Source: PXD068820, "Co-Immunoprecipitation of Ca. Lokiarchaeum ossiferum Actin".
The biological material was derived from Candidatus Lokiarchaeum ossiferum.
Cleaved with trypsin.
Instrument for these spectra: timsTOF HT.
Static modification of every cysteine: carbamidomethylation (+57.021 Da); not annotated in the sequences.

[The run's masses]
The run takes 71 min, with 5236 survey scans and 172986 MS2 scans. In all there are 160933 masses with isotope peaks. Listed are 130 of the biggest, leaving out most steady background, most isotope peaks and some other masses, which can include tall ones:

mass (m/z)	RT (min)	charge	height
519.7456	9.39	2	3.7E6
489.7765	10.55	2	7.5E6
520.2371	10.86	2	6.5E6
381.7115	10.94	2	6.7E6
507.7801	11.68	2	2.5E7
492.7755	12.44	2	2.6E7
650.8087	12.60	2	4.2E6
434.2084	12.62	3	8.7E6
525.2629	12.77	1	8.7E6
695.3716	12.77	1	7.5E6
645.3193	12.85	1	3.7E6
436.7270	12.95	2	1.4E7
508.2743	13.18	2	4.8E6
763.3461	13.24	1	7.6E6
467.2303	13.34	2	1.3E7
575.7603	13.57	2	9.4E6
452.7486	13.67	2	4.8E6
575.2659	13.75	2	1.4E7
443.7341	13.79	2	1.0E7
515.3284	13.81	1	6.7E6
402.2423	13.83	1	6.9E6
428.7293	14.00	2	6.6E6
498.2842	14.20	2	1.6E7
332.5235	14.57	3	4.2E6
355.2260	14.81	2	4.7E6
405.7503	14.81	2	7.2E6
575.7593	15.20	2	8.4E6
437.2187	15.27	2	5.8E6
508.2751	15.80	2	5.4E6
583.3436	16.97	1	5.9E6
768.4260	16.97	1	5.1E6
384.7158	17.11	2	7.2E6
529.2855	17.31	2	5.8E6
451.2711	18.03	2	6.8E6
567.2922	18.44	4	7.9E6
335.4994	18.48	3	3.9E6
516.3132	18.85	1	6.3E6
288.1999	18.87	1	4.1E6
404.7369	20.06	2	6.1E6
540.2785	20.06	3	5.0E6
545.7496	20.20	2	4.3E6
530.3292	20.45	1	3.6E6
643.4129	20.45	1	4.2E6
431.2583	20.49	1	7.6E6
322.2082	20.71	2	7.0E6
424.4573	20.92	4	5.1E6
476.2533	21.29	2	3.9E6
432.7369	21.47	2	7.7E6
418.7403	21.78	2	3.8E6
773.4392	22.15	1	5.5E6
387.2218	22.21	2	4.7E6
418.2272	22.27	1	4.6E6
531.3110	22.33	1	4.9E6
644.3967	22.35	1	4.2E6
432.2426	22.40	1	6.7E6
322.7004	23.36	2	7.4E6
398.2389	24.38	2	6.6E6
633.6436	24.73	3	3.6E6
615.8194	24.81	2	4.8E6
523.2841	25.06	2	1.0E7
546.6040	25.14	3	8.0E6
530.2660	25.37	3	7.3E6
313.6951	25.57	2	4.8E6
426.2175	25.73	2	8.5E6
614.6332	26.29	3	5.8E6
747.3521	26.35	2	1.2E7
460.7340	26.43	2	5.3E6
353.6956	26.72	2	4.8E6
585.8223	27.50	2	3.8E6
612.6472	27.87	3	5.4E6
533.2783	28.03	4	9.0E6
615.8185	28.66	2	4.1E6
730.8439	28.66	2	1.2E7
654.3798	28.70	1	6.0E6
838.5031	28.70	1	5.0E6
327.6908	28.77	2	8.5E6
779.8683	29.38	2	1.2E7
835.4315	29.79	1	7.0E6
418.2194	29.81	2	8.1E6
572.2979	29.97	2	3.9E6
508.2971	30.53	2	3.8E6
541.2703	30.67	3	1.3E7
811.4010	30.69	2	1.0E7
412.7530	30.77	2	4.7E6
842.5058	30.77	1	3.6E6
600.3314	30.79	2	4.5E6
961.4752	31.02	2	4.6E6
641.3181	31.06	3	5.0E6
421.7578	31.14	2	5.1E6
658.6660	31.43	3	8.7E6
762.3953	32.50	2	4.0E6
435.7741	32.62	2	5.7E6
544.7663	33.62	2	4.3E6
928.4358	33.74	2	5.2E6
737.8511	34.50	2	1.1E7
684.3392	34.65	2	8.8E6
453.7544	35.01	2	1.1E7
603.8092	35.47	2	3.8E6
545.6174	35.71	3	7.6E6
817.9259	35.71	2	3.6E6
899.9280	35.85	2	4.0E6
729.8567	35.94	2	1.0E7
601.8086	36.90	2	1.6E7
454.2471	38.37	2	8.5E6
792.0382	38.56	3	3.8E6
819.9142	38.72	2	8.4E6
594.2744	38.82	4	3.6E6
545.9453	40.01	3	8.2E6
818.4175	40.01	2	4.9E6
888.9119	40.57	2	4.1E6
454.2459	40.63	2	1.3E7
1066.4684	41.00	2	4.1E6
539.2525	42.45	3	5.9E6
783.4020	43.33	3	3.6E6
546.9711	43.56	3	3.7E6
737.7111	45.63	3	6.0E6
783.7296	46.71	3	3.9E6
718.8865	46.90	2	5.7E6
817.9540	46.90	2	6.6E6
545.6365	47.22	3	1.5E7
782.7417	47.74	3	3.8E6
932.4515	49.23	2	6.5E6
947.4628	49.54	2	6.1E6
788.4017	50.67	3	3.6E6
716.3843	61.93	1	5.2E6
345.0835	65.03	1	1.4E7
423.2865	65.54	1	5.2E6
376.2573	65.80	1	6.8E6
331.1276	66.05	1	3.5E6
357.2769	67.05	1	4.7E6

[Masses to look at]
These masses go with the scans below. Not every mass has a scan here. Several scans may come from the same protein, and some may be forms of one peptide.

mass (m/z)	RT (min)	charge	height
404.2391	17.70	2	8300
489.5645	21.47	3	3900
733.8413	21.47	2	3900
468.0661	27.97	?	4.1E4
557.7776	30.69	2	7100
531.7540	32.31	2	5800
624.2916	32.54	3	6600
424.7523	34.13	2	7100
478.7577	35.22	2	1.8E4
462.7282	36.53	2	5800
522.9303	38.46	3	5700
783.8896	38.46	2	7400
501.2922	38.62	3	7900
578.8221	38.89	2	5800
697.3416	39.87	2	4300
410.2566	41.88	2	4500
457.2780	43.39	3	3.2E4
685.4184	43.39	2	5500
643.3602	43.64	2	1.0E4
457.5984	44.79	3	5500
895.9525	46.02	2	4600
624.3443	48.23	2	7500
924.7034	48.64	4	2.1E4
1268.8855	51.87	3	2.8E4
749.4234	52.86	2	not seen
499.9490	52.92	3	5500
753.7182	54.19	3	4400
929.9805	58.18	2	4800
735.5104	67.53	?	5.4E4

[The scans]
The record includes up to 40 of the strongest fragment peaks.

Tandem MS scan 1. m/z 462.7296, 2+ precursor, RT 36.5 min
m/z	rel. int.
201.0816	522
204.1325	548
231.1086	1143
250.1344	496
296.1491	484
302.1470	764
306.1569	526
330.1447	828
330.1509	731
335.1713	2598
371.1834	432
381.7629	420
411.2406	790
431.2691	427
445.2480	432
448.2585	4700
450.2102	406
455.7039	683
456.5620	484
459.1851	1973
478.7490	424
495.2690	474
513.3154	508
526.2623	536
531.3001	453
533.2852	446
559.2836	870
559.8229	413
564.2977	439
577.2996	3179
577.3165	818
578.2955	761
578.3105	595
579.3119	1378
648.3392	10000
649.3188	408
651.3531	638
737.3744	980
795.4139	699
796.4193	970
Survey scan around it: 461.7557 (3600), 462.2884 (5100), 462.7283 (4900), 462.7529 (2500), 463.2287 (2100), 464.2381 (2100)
Candidate peptides:
- EFAELMGK, near certain
Annotated peaks:
  648.3392 y6
  448.2585 y4
  577.2996 y5
  335.1713 y3
  459.1851 b4-H2O
  559.2836 y5-H2O
  330.1447 b3-H2O
  795.4139 y7
  204.1325 y2

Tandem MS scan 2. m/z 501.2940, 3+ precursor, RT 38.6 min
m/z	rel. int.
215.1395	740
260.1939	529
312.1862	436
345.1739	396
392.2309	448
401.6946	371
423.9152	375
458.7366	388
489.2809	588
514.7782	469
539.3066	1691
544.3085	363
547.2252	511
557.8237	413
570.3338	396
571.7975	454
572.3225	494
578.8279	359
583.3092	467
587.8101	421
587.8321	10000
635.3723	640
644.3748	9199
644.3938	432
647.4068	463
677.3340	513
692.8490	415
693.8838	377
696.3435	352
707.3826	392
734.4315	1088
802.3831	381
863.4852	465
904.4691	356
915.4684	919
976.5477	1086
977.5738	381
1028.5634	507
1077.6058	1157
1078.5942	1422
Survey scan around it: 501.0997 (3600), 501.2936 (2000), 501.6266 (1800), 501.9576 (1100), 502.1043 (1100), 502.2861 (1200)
Candidate peptides:
- TILPTLESHHIIK, near certain
Annotated peaks:
  587.8321 y10++
  644.3748 y11++
  539.3066 y9++
  1077.6058 y9
  734.4315 y6
  215.1395 b2
  635.3723 y11-H2O++
  260.1939 y2
  578.8279 y10-H2O++

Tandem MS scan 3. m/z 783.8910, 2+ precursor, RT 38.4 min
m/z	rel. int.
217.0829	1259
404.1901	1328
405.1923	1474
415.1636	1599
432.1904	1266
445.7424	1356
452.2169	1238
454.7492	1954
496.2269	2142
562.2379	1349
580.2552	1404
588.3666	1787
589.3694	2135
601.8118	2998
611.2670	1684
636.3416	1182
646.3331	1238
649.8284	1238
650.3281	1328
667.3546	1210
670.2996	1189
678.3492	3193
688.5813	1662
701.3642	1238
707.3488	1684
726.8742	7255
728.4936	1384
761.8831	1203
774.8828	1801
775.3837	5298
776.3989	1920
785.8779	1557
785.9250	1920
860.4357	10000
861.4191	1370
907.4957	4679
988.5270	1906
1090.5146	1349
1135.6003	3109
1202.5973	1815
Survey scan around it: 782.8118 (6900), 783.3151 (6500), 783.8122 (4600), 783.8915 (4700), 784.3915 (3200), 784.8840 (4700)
Candidate peptides:
- NPGYFKPIGDAMTR, very likely
Annotated peaks:
  860.4357 y8
  726.8742 y13++
  775.3837 precursor-NH3++
  678.3492 y12++
  1135.6003 y10
  988.5270 y9
  774.8828 precursor-H2O++
  707.3488 b6
  415.1636 b4-NH3
  562.2379 b5-NH3
  650.3281 y11++ 13C
  432.1904 b4
  649.8284 y11++

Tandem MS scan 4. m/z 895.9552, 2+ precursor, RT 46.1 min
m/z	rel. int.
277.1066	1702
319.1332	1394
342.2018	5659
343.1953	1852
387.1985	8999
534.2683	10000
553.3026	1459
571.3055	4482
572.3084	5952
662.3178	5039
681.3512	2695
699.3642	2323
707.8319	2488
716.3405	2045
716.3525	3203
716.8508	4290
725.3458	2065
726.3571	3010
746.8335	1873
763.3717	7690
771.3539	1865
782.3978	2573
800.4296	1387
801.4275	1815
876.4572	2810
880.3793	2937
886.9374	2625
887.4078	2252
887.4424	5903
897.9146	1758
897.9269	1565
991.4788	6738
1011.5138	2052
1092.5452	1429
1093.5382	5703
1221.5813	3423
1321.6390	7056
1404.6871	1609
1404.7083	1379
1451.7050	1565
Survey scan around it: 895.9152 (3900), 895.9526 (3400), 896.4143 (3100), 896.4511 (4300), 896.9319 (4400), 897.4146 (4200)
Candidate peptides:
- DLIQTQTDITQFPDR, near certain
Annotated peaks:
  534.2683 y4
  387.1985 y3
  763.3717 y6
  1321.6390 y11
  991.4788 y8
  887.4424 precursor-NH3++
  342.2018 b3
  662.3178 y5
  571.3055 b5
  716.8508 y12-NH3++
  716.3525 y12-H2O++
  876.4572 y7
  681.3512 b6-H2O
  886.9374 precursor-H2O++
  782.3978 b7-H2O
  699.3642 b6
  725.3458 y12++
  1011.5138 b9-NH3
  343.1953 internal IQT
  553.3026 b5-H2O
  1092.5452 y9
  800.4296 b7
  1404.7083 b12

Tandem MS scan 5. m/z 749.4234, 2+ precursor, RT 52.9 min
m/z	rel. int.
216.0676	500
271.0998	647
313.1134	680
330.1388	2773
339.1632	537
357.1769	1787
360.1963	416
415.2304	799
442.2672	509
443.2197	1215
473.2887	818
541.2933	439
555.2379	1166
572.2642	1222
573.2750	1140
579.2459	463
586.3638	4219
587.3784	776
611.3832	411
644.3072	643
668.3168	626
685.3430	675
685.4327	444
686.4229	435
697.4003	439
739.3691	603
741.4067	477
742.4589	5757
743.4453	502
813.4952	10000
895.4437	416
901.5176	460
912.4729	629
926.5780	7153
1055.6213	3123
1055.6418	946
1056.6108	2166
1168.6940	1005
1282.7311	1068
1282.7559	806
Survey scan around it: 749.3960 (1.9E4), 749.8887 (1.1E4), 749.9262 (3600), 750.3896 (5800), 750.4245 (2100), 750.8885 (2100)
Candidate peptides:
- SQNLEIAGVILNAR, near certain
Annotated peaks:
  813.4952 y8
  926.5780 y9
  742.4589 y7
  586.3638 y5
  1055.6213 y10
  330.1388 b3
  357.1769 internal NLE
  572.2642 b5
  443.2197 b4
  555.2379 b5-NH3
  1168.6940 y11
  473.2887 y4
  1282.7559 y12
  415.2304 a4
  313.1134 b3-NH3
  685.3430 b6
  912.4729 b9
  668.3168 b6-NH3
  739.3691 b7-NH3
  339.1632 internal NLE-H2O
  685.4327 y6
  697.4003 y13-NH3++
  360.1963 y3
  895.4437 b9-NH3

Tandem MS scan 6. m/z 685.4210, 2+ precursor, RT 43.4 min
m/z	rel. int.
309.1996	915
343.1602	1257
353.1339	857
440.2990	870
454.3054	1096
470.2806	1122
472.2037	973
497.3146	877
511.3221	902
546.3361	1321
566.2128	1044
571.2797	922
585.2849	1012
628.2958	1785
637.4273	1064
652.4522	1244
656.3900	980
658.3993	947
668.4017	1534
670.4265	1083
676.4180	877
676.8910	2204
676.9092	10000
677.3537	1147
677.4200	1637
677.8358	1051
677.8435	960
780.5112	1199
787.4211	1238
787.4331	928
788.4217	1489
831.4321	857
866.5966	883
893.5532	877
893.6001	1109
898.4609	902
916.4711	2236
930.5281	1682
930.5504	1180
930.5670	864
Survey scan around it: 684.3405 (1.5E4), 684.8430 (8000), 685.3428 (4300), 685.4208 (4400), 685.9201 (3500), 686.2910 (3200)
Candidate peptides:
- RGIIVIGALTNSR, very likely
Annotated peaks:
  676.9092 precursor-NH3++
  546.3361 b11-NH3++
  652.4522 b6
  780.5112 b8
  893.6001 b9
  676.4180 precursor-H2O++
  440.2990 b4

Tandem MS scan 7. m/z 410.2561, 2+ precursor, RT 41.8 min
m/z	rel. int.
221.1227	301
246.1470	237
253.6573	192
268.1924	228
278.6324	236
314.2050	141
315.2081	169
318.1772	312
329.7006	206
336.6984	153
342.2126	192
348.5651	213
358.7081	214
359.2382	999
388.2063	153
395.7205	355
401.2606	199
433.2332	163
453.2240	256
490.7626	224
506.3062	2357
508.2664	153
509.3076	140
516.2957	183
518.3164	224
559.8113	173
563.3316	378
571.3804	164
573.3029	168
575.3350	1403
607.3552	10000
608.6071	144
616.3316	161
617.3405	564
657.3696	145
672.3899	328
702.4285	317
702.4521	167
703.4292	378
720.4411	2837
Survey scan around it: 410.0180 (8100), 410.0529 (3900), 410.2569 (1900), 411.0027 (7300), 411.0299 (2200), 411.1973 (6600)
Candidate peptides:
- VLTFLAR, very likely
Annotated peaks:
  607.3552 y5
  720.4411 y6
  506.3062 y4
  359.2382 y3
  702.4285 y6-H2O
  253.6573 y4++
  342.2126 y3-NH3
  314.2050 b3

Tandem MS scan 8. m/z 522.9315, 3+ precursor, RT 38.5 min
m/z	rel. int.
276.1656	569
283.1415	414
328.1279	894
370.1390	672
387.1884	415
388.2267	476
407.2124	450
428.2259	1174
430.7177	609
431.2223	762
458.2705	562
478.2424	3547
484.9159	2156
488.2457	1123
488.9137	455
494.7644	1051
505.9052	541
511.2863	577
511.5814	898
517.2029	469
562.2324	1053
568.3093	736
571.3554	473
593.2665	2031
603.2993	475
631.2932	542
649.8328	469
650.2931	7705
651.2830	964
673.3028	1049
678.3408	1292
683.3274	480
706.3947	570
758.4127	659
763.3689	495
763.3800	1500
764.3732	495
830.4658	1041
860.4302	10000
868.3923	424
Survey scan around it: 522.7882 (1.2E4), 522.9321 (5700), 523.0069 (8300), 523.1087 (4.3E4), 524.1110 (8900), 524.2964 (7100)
The same neutral mass as scan 3, at another charge and at about the same time. Recurring here: scan 3's y8, y11++ and y12++.
Candidate peptides:
- NPGYFKPIGDAMTR, near certain
Annotated peaks:
  860.4302 y8
  650.2931 y6
  478.2424 y4
  484.9159 y13+++
  593.2665 y5
  763.3800 y7
  678.3408 y12++
  562.2324 b5-NH3
  494.7644 y9++
  568.3093 y10++
  430.7177 y8++
  276.1656 y2
  649.8328 y11++
  407.2124 y3

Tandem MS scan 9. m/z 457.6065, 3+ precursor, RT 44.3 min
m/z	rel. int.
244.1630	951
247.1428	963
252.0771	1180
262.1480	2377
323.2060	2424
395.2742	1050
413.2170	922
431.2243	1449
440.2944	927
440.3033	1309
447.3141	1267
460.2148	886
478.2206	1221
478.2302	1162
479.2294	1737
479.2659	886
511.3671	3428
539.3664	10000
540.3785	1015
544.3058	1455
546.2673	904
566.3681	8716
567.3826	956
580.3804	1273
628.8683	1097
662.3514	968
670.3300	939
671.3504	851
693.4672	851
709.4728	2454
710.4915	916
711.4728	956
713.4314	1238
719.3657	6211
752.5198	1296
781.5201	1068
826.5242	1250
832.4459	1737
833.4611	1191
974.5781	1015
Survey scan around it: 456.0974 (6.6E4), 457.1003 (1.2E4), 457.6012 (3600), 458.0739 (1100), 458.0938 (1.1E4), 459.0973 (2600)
Candidate peptides:
- RGIIVIGALTN[Deamidated]SR, near certain
Annotated peaks:
  539.3664 b5
  719.3657 y7
  511.3671 a5
  709.4728 b7
  262.1480 y2
  832.4459 y8
  478.2302 y4
  662.3514 y6
  440.2944 b4
  460.2148 y4-H2O

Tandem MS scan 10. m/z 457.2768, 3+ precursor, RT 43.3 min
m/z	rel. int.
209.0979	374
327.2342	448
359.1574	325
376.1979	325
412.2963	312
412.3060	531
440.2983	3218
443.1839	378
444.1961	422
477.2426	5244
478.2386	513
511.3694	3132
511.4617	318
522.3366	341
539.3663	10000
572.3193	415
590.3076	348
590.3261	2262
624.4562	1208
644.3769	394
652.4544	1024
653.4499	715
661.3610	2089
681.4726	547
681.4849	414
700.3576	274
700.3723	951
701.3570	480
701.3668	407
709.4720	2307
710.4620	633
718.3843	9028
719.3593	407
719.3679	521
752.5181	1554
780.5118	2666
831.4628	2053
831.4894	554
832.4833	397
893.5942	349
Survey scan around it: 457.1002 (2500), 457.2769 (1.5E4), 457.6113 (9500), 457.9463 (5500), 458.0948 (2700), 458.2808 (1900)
The same neutral mass as scan 6, in a different charge state and at about the same time. The peaks in common include that scan's b4, b6, b8 and b9.
Candidate peptides:
- RGIIVIGALTNSR, near certain
Annotated peaks:
  539.3663 b5
  718.3843 y7
  477.2426 y4
  440.2983 b4
  511.3694 a5
  780.5118 b8
  709.4720 b7
  590.3261 y5
  661.3610 y6
  831.4628 y8
  752.5181 a8
  624.4562 a6
  652.4544 b6
  700.3723 y7-H2O
  681.4726 a7
  412.3060 a4
  701.3570 y7-NH3
  572.3193 y5-H2O
  893.5942 b9
  522.3366 b5-NH3
  376.1979 y3

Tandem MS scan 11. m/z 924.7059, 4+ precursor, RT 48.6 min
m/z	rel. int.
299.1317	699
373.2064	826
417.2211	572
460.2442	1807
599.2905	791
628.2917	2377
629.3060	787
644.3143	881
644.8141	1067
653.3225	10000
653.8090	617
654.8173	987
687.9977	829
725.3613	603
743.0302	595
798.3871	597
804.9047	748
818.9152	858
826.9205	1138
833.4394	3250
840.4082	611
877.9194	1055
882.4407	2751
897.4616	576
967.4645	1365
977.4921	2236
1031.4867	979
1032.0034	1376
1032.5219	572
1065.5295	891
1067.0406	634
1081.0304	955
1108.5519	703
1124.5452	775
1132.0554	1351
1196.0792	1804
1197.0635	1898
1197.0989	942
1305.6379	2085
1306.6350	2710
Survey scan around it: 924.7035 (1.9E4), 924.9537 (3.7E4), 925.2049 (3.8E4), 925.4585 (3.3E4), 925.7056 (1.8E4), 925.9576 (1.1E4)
Candidate peptides: not identified

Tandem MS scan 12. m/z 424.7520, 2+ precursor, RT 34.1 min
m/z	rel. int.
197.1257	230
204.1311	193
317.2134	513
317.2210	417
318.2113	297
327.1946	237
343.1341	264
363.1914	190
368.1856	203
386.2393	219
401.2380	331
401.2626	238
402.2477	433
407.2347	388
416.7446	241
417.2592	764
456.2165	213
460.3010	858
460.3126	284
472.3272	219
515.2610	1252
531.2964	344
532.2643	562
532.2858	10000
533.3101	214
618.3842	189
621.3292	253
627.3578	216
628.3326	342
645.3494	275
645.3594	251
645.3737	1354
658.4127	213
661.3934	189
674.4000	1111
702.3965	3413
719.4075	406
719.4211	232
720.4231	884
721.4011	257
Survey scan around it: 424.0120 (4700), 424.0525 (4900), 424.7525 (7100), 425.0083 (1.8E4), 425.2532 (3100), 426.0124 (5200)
Candidate peptides:
- RLFDLGK, likely
Annotated peaks:
  532.2858 b4
  702.3965 b6
  645.3737 b5
  515.2610 b4-NH3
  674.4000 y6-H2O
  417.2592 b3
  317.2210 y3
  627.3578 b5-H2O
  204.1311 y2

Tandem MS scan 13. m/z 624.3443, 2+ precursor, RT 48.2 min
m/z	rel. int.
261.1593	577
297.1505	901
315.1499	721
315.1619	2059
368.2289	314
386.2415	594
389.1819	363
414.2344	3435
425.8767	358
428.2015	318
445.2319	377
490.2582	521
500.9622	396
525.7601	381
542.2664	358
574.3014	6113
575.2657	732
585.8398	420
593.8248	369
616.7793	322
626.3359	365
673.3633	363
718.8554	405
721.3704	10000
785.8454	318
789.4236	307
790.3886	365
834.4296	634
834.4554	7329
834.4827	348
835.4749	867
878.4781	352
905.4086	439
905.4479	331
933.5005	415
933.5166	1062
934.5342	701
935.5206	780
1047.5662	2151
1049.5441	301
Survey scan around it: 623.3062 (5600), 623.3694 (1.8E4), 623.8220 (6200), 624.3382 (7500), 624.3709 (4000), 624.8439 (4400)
Candidate peptides:
- SINVIFPAQMK, near certain
Annotated peaks:
  721.3704 y6
  834.4554 y7
  574.3014 y5
  414.2344 b4
  1047.5662 y9
  933.5166 y8
  386.2415 a4
  261.1593 internal IF
  389.1819 y3-NH3

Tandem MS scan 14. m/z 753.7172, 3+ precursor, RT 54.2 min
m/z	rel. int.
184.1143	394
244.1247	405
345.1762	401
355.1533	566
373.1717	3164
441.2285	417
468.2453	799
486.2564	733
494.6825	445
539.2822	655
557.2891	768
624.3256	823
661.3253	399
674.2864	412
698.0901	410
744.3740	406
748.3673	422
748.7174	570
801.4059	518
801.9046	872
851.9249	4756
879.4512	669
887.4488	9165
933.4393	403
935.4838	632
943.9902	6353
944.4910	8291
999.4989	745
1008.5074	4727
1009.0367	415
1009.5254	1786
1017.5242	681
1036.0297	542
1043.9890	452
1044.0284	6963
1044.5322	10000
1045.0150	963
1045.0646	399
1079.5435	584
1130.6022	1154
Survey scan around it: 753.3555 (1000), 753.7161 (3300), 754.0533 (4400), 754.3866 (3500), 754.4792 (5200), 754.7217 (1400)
Candidate peptides:
- TAAELATNDEILEEVDRLEK, near certain
Annotated peaks:
  1044.5322 y18++ 13C
  887.4488 y15++
  944.4910 y16++ 13C
  1044.0284 y18++
  943.9902 y16++
  851.9249 y14++
  1008.5074 y17++
  373.1717 b4
  1130.6022 y9
  801.9046 y13++ 13C
  468.2453 b5-H2O
  557.2891 b6
  999.4989 y8-H2O
  486.2564 b5
  1017.5242 y8
  539.2822 b6-H2O
  935.4838 y16-NH3++
  1079.5435 y19++
  801.4059 y13++
  744.3740 y12++
  244.1247 b3
  345.1762 a4

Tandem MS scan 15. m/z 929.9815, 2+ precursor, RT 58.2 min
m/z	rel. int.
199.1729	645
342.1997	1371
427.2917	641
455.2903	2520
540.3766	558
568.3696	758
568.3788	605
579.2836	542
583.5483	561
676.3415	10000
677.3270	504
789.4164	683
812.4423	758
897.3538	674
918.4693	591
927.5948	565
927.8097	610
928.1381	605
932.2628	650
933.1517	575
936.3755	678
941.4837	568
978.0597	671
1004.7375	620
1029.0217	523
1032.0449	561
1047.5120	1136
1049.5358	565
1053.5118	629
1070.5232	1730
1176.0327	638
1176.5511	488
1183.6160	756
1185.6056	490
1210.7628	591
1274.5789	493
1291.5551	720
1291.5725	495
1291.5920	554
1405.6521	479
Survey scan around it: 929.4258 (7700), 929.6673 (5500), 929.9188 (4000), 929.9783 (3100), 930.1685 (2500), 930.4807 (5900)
Candidate peptides:
- IIDILDEEEIPAGFER, near certain
Annotated peaks:
  676.3415 y6
  455.2903 b4
  1070.5232 b9
  342.1997 b3
  1047.5120 y9
  568.3696 b5
  812.4423 b7
  1183.6160 b10
  789.4164 y7
  427.2917 a4
  918.4693 y8
  941.4837 b8
  540.3766 a5
  579.2836 y5
  1291.5725 y11
  1176.5511 y10

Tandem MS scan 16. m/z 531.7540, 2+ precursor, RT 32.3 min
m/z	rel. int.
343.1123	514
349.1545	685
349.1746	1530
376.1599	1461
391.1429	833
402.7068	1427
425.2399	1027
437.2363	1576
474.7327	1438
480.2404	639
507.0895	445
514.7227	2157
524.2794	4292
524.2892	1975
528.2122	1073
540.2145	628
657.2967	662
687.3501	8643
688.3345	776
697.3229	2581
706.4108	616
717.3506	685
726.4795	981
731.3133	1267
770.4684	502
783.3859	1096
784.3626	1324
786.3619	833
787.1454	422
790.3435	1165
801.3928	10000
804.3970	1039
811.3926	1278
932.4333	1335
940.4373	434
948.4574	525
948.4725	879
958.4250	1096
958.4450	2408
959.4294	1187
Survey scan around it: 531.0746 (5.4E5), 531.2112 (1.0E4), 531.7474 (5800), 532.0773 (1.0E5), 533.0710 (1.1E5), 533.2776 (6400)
Candidate peptides:
- NFNYSYVR, near certain
Annotated peaks:
  801.3928 y6
  687.3501 y5
  524.2794 y4
  376.1599 b3
  474.7327 y7++
  784.3626 y6-NH3
  783.3859 y6-H2O
  528.2122 internal NYSY
  948.4574 y7

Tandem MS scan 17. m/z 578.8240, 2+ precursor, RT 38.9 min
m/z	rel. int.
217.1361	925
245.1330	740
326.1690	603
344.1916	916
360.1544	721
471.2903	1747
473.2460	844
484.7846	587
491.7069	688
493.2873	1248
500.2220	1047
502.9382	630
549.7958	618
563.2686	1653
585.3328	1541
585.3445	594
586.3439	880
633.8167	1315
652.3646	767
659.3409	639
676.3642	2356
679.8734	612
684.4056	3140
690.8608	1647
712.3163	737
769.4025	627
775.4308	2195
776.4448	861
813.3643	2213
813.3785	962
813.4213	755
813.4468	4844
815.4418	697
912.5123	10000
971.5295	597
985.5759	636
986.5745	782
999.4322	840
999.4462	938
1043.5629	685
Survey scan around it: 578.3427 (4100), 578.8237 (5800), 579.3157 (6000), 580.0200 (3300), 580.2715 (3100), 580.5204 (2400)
Candidate peptides:
- LMVEVNPINK, near certain
Annotated peaks:
  912.5123 y8
  813.4468 y7
  684.4056 y6
  471.2903 y4
  585.3328 y5
  217.1361 a2
  473.2460 b4
  245.1330 b2
  1043.5629 y9

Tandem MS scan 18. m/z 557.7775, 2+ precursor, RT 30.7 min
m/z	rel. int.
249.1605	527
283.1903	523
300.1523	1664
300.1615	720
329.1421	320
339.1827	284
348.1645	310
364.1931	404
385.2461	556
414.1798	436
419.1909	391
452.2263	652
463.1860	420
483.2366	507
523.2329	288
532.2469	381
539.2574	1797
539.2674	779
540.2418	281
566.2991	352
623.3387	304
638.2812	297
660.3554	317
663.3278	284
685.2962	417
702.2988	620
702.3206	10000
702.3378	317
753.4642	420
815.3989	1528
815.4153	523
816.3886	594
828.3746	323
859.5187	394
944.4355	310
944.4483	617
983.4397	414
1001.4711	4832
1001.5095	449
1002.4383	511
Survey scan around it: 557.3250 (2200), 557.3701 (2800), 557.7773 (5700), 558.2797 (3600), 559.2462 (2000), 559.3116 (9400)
Candidate peptides:
- IGEIYSNYR, near certain
Annotated peaks:
  702.3206 y5
  1001.4711 y8
  539.2574 y4
  300.1523 b3
  815.3989 y6
  452.2263 y3
  944.4483 y7
  685.2962 y5-NH3
  663.3278 b6

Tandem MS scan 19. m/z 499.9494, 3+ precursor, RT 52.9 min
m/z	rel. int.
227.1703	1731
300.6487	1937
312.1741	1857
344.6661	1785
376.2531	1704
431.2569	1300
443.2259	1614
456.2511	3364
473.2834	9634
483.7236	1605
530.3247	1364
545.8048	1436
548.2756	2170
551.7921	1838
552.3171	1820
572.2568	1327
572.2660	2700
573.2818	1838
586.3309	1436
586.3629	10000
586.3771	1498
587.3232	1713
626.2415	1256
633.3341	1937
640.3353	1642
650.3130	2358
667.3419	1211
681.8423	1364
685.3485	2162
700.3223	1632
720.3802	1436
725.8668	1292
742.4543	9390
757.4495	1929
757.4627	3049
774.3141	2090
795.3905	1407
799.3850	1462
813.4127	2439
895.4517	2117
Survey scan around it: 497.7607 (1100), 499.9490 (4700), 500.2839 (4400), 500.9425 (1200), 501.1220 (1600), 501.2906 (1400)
The same neutral mass as scan 5, at another charge and at about the same time. Recurring here: that scan's b4, b5, b6, y4, y5 and y7.
Candidate peptides:
- SQNLEIAGVILNAR, near certain
Annotated peaks:
  586.3629 y5
  473.2834 y4
  742.4543 y7
  456.2511 y4-NH3
  572.2660 b5
  813.4127 b8
  685.3485 b6
  895.4517 b9-NH3
  443.2259 b4
  795.3905 b8-H2O
  667.3419 b6-H2O

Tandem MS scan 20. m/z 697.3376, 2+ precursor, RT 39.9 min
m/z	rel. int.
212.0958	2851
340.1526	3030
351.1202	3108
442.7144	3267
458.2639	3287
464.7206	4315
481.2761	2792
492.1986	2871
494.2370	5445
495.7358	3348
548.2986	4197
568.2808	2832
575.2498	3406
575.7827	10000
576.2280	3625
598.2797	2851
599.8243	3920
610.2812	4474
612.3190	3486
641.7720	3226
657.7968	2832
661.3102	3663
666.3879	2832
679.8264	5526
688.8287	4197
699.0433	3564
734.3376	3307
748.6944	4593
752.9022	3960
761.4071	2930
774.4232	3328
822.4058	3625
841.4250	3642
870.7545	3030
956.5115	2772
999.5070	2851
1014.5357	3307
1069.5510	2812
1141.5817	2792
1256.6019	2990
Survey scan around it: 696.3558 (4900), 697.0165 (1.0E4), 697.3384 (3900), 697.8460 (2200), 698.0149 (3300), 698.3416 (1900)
Candidate peptides:
- HDQIFSLENYK, very likely
Annotated peaks:
  494.2370 b4
  688.8287 precursor-NH3++
  841.4250 b7
  1256.6019 y10
  1141.5817 y9

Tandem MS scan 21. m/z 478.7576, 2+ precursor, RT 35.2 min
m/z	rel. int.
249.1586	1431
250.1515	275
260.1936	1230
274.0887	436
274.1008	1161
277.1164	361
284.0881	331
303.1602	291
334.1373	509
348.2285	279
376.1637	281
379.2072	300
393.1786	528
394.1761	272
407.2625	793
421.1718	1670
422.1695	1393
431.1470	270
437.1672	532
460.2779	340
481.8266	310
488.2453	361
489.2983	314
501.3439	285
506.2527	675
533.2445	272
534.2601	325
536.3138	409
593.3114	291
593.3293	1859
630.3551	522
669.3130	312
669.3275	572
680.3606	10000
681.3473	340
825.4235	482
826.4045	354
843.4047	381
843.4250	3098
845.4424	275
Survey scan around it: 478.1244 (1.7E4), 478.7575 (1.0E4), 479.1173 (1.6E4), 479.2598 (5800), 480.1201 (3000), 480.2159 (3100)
Candidate peptides:
- LYSGEFIK, near certain
Annotated peaks:
  680.3606 y6
  843.4250 y7
  593.3293 y5
  421.1718 internal SGEF
  249.1586 a2
  260.1936 y2
  274.1008 internal SGE
  407.2625 y3
  437.1672 internal YSGE
  334.1373 internal GEF
  825.4235 y7-H2O
  536.3138 y4
  277.1164 internal EF
  826.4045 y7-NH3

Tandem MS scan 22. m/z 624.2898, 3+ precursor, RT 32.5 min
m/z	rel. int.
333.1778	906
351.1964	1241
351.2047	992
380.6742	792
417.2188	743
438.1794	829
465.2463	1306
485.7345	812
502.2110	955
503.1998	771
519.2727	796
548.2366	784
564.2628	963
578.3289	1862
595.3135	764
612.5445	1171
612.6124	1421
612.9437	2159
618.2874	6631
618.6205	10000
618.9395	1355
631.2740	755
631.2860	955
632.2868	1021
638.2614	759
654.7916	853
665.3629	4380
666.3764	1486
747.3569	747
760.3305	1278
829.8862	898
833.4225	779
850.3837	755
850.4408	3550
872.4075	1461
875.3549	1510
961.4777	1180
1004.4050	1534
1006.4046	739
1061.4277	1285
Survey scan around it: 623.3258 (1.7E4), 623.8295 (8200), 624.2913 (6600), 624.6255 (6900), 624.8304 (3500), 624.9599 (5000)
Candidate peptides:
- QSFREEDEGQSLNFGK, very likely
Annotated peaks:
  618.6205 precursor-NH3+++
  618.2874 precursor-H2O+++
  665.3629 y6
  850.4408 y8
  578.3289 y5
  1004.4050 b8-NH3
  875.3549 b7-NH3
  465.2463 y4
  1061.4277 b9-NH3
  760.3305 b6-NH3
  961.4777 y9-H2O
  351.2047 y3
  502.2110 b8-H2O++
  631.2860 b5-NH3
  438.1794 b7-NH3++
  519.2727 b4
  380.6742 b6-NH3++
  833.4225 y8-NH3
  638.2614 b11-H2O++
  417.2188 y8-NH3++

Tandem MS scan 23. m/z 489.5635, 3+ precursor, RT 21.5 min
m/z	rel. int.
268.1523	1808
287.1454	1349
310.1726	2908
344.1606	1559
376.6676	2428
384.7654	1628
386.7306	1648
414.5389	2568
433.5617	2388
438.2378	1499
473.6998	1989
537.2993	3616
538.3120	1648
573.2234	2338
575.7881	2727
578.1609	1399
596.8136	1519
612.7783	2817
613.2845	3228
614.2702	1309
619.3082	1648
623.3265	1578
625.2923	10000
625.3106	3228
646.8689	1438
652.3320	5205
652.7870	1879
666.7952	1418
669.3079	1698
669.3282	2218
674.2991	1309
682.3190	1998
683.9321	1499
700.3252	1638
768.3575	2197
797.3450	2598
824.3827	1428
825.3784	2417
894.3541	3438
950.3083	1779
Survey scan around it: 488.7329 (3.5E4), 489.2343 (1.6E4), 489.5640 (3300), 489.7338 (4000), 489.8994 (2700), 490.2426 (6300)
Candidate peptides:
- EIREDGDDVQYK, near certain
Annotated peaks:
  625.2923 b5-H2O
  652.3320 y5
  537.2993 y4
  613.2845 y10++ 13C
  310.1726 y2
  612.7783 y10++
  797.3450 b7-H2O
  669.3282 y11++
  682.3190 b6-H2O
  700.3252 b6
  438.2378 y3
  824.3827 y7

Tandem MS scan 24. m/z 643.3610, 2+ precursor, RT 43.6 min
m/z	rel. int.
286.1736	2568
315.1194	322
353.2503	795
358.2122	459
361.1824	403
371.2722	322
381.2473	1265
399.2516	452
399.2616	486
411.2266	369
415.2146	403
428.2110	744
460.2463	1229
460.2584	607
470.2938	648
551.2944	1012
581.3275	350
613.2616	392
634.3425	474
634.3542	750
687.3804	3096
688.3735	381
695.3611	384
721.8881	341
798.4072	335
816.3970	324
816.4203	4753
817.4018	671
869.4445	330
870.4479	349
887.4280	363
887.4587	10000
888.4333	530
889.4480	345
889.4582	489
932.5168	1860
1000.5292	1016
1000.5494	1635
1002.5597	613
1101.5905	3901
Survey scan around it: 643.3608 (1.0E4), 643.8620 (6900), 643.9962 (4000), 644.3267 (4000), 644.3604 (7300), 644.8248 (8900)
Candidate peptides:
- AITLAENIVEGR, near certain
Annotated peaks:
  887.4587 y8
  816.4203 y7
  1101.5905 y10
  687.3804 y6
  286.1736 b3
  1000.5494 y9
  381.2473 b4-H2O
  460.2463 y4
  551.2944 y10++
  634.3542 precursor-H2O++
  428.2110 internal LAEN
  470.2938 b5
  399.2616 b4
  361.1824 y3
  695.3611 b7-H2O
  581.3275 b6-H2O
  870.4479 y8-NH3
  798.4072 y7-H2O
  869.4445 y8-H2O

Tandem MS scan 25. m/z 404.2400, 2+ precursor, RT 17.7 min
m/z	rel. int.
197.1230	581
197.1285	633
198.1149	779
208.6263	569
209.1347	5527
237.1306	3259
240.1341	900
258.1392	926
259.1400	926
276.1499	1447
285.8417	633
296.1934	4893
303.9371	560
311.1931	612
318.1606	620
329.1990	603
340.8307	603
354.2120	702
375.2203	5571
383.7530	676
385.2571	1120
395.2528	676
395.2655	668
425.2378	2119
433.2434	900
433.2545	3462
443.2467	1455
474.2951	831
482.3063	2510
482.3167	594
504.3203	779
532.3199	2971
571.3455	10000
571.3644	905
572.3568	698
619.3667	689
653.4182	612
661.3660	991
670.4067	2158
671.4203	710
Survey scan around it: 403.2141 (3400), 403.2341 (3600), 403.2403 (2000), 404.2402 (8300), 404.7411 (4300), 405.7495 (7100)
Candidate peptides:
- HVPVVEK, near certain
Annotated peaks:
  571.3455 y5
  375.2203 y3
  209.1347 a2
  296.1934 internal VPV
  433.2545 b4
  237.1306 b2
  532.3199 b5
  670.4067 y6
  425.2378 internal PVVE
  276.1499 y2
  661.3660 b6
  258.1392 y2-H2O
  474.2951 y4
  197.1285 internal VP

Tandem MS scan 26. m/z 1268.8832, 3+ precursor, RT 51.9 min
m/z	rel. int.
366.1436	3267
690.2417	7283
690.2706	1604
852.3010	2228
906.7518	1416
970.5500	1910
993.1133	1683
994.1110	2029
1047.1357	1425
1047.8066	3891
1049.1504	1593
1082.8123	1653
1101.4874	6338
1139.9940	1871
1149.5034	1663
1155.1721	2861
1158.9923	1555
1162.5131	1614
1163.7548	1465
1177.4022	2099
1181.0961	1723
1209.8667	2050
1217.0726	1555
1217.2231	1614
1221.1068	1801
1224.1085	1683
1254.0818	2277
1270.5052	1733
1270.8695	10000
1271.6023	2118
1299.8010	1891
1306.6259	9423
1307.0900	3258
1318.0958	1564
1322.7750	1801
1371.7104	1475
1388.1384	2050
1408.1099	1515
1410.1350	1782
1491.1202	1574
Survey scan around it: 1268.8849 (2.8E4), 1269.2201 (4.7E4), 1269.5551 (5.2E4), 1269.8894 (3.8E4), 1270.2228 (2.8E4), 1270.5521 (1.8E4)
Candidate peptides: no reliable match

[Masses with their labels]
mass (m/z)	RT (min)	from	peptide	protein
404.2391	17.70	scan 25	HVPVVEK	Desulfoferrodoxin ferrous iron-binding domain-containing protein (A0ABY6HNF0)
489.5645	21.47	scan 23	EIREDGDDVQYK	Gelsolin-like domain-containing protein (A0ABY6HZA3)
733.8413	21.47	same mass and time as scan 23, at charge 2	EIREDGDDVQYK	Gelsolin-like domain-containing protein (A0ABY6HZA3)
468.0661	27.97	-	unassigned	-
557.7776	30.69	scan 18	IGEIYSNYR	Ribonuclease FAU-1 (A0ABY6HXX9)
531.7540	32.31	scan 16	NFNYSYVR	Ribonuclease FAU-1 (A0ABY6HXX9)
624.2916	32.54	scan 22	QSFREEDEGQSLNFGK	Ribonuclease FAU-1 (A0ABY6HXX9)
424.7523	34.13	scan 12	RLFDLGK (uncertain)	Ribonuclease FAU-1 (A0ABY6HXX9), if the peptide is right
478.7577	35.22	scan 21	LYSGEFIK	DRTGG domain-containing protein (A0ABY6HSH7)
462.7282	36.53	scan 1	EFAELMGK	Uncharacterized protein (A0ABY6HZ82)
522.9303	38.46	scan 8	NPGYFKPIGDAMTR	DRTGG domain-containing protein (A0ABY6HSH7)
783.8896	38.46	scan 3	NPGYFKPIGDAMTR	DRTGG domain-containing protein (A0ABY6HSH7)
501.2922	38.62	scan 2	TILPTLESHHIIK	Ribonuclease FAU-1 (A0ABY6HXX9)
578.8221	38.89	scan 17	LMVEVNPINK	Uncharacterized protein (A0ABY6HWJ0)
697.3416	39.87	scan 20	HDQIFSLENYK	Phosphoglucomutase/phosphomannomutase (A0ABY6I0Y3)
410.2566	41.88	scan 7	VLTFLAR	Phosphoglucomutase/phosphomannomutase (A0ABY6I0Y3)
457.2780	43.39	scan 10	RGIIVIGALTNSR	DRTGG domain-containing protein (A0ABY6HSH7)
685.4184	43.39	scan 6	RGIIVIGALTNSR	DRTGG domain-containing protein (A0ABY6HSH7)
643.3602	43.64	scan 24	AITLAENIVEGR	Ribonuclease FAU-1 (A0ABY6HXX9)
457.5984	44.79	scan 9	RGIIVIGALTN[Deamidated]SR	DRTGG domain-containing protein (A0ABY6HSH7)
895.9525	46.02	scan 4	DLIQTQTDITQFPDR	Ribonuclease FAU-1 (A0ABY6HXX9)
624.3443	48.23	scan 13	SINVIFPAQMK	Ribonuclease FAU-1 (A0ABY6HXX9)
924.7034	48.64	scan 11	unassigned	-
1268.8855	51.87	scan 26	unassigned	-
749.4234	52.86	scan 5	SQNLEIAGVILNAR	DRTGG domain-containing protein (A0ABY6HSH7)
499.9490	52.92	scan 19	SQNLEIAGVILNAR	DRTGG domain-containing protein (A0ABY6HSH7)
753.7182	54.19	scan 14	TAAELATNDEILEEVDRLEK	Ribonuclease FAU-1 (A0ABY6HXX9)
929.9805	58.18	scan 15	IIDILDEEEIPAGFER	Gelsolin-like domain-containing protein (A0ABY6HZA3)
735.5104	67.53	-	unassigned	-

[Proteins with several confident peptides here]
- Scans 2, 4, 13, 14, 16, 18, 22 and 24: 8 peptides of Ribonuclease FAU-1 (NEF87_004668, A0ABY6HXX9). These scans cover residues 118-125, 229-283, 292-304, 333-348 and 526-537 of its 539 residues. Scan 12 may belong here too.
- Scans 3, 5, 6, 8, 9, 10, 19 and 21: 4 peptides of DRTGG domain-containing protein (NEF87_001704, A0ABY6HSH7). These scans cover residues 33-46, 165-178, 197-209 and 227-234 of its 352 residues.
- Scans 7 and 20: 2 peptides of Phosphoglucomutase/phosphomannomutase (NEF87_004644, A0ABY6I0Y3). These scans cover residues 265-271 and 391-401 of its 480 residues.
- Scans 15 and 23: 2 peptides of Gelsolin-like domain-containing protein (NEF87_004184, A0ABY6HZA3). These scans cover residues 106-117 and 178-193 of its 259 residues.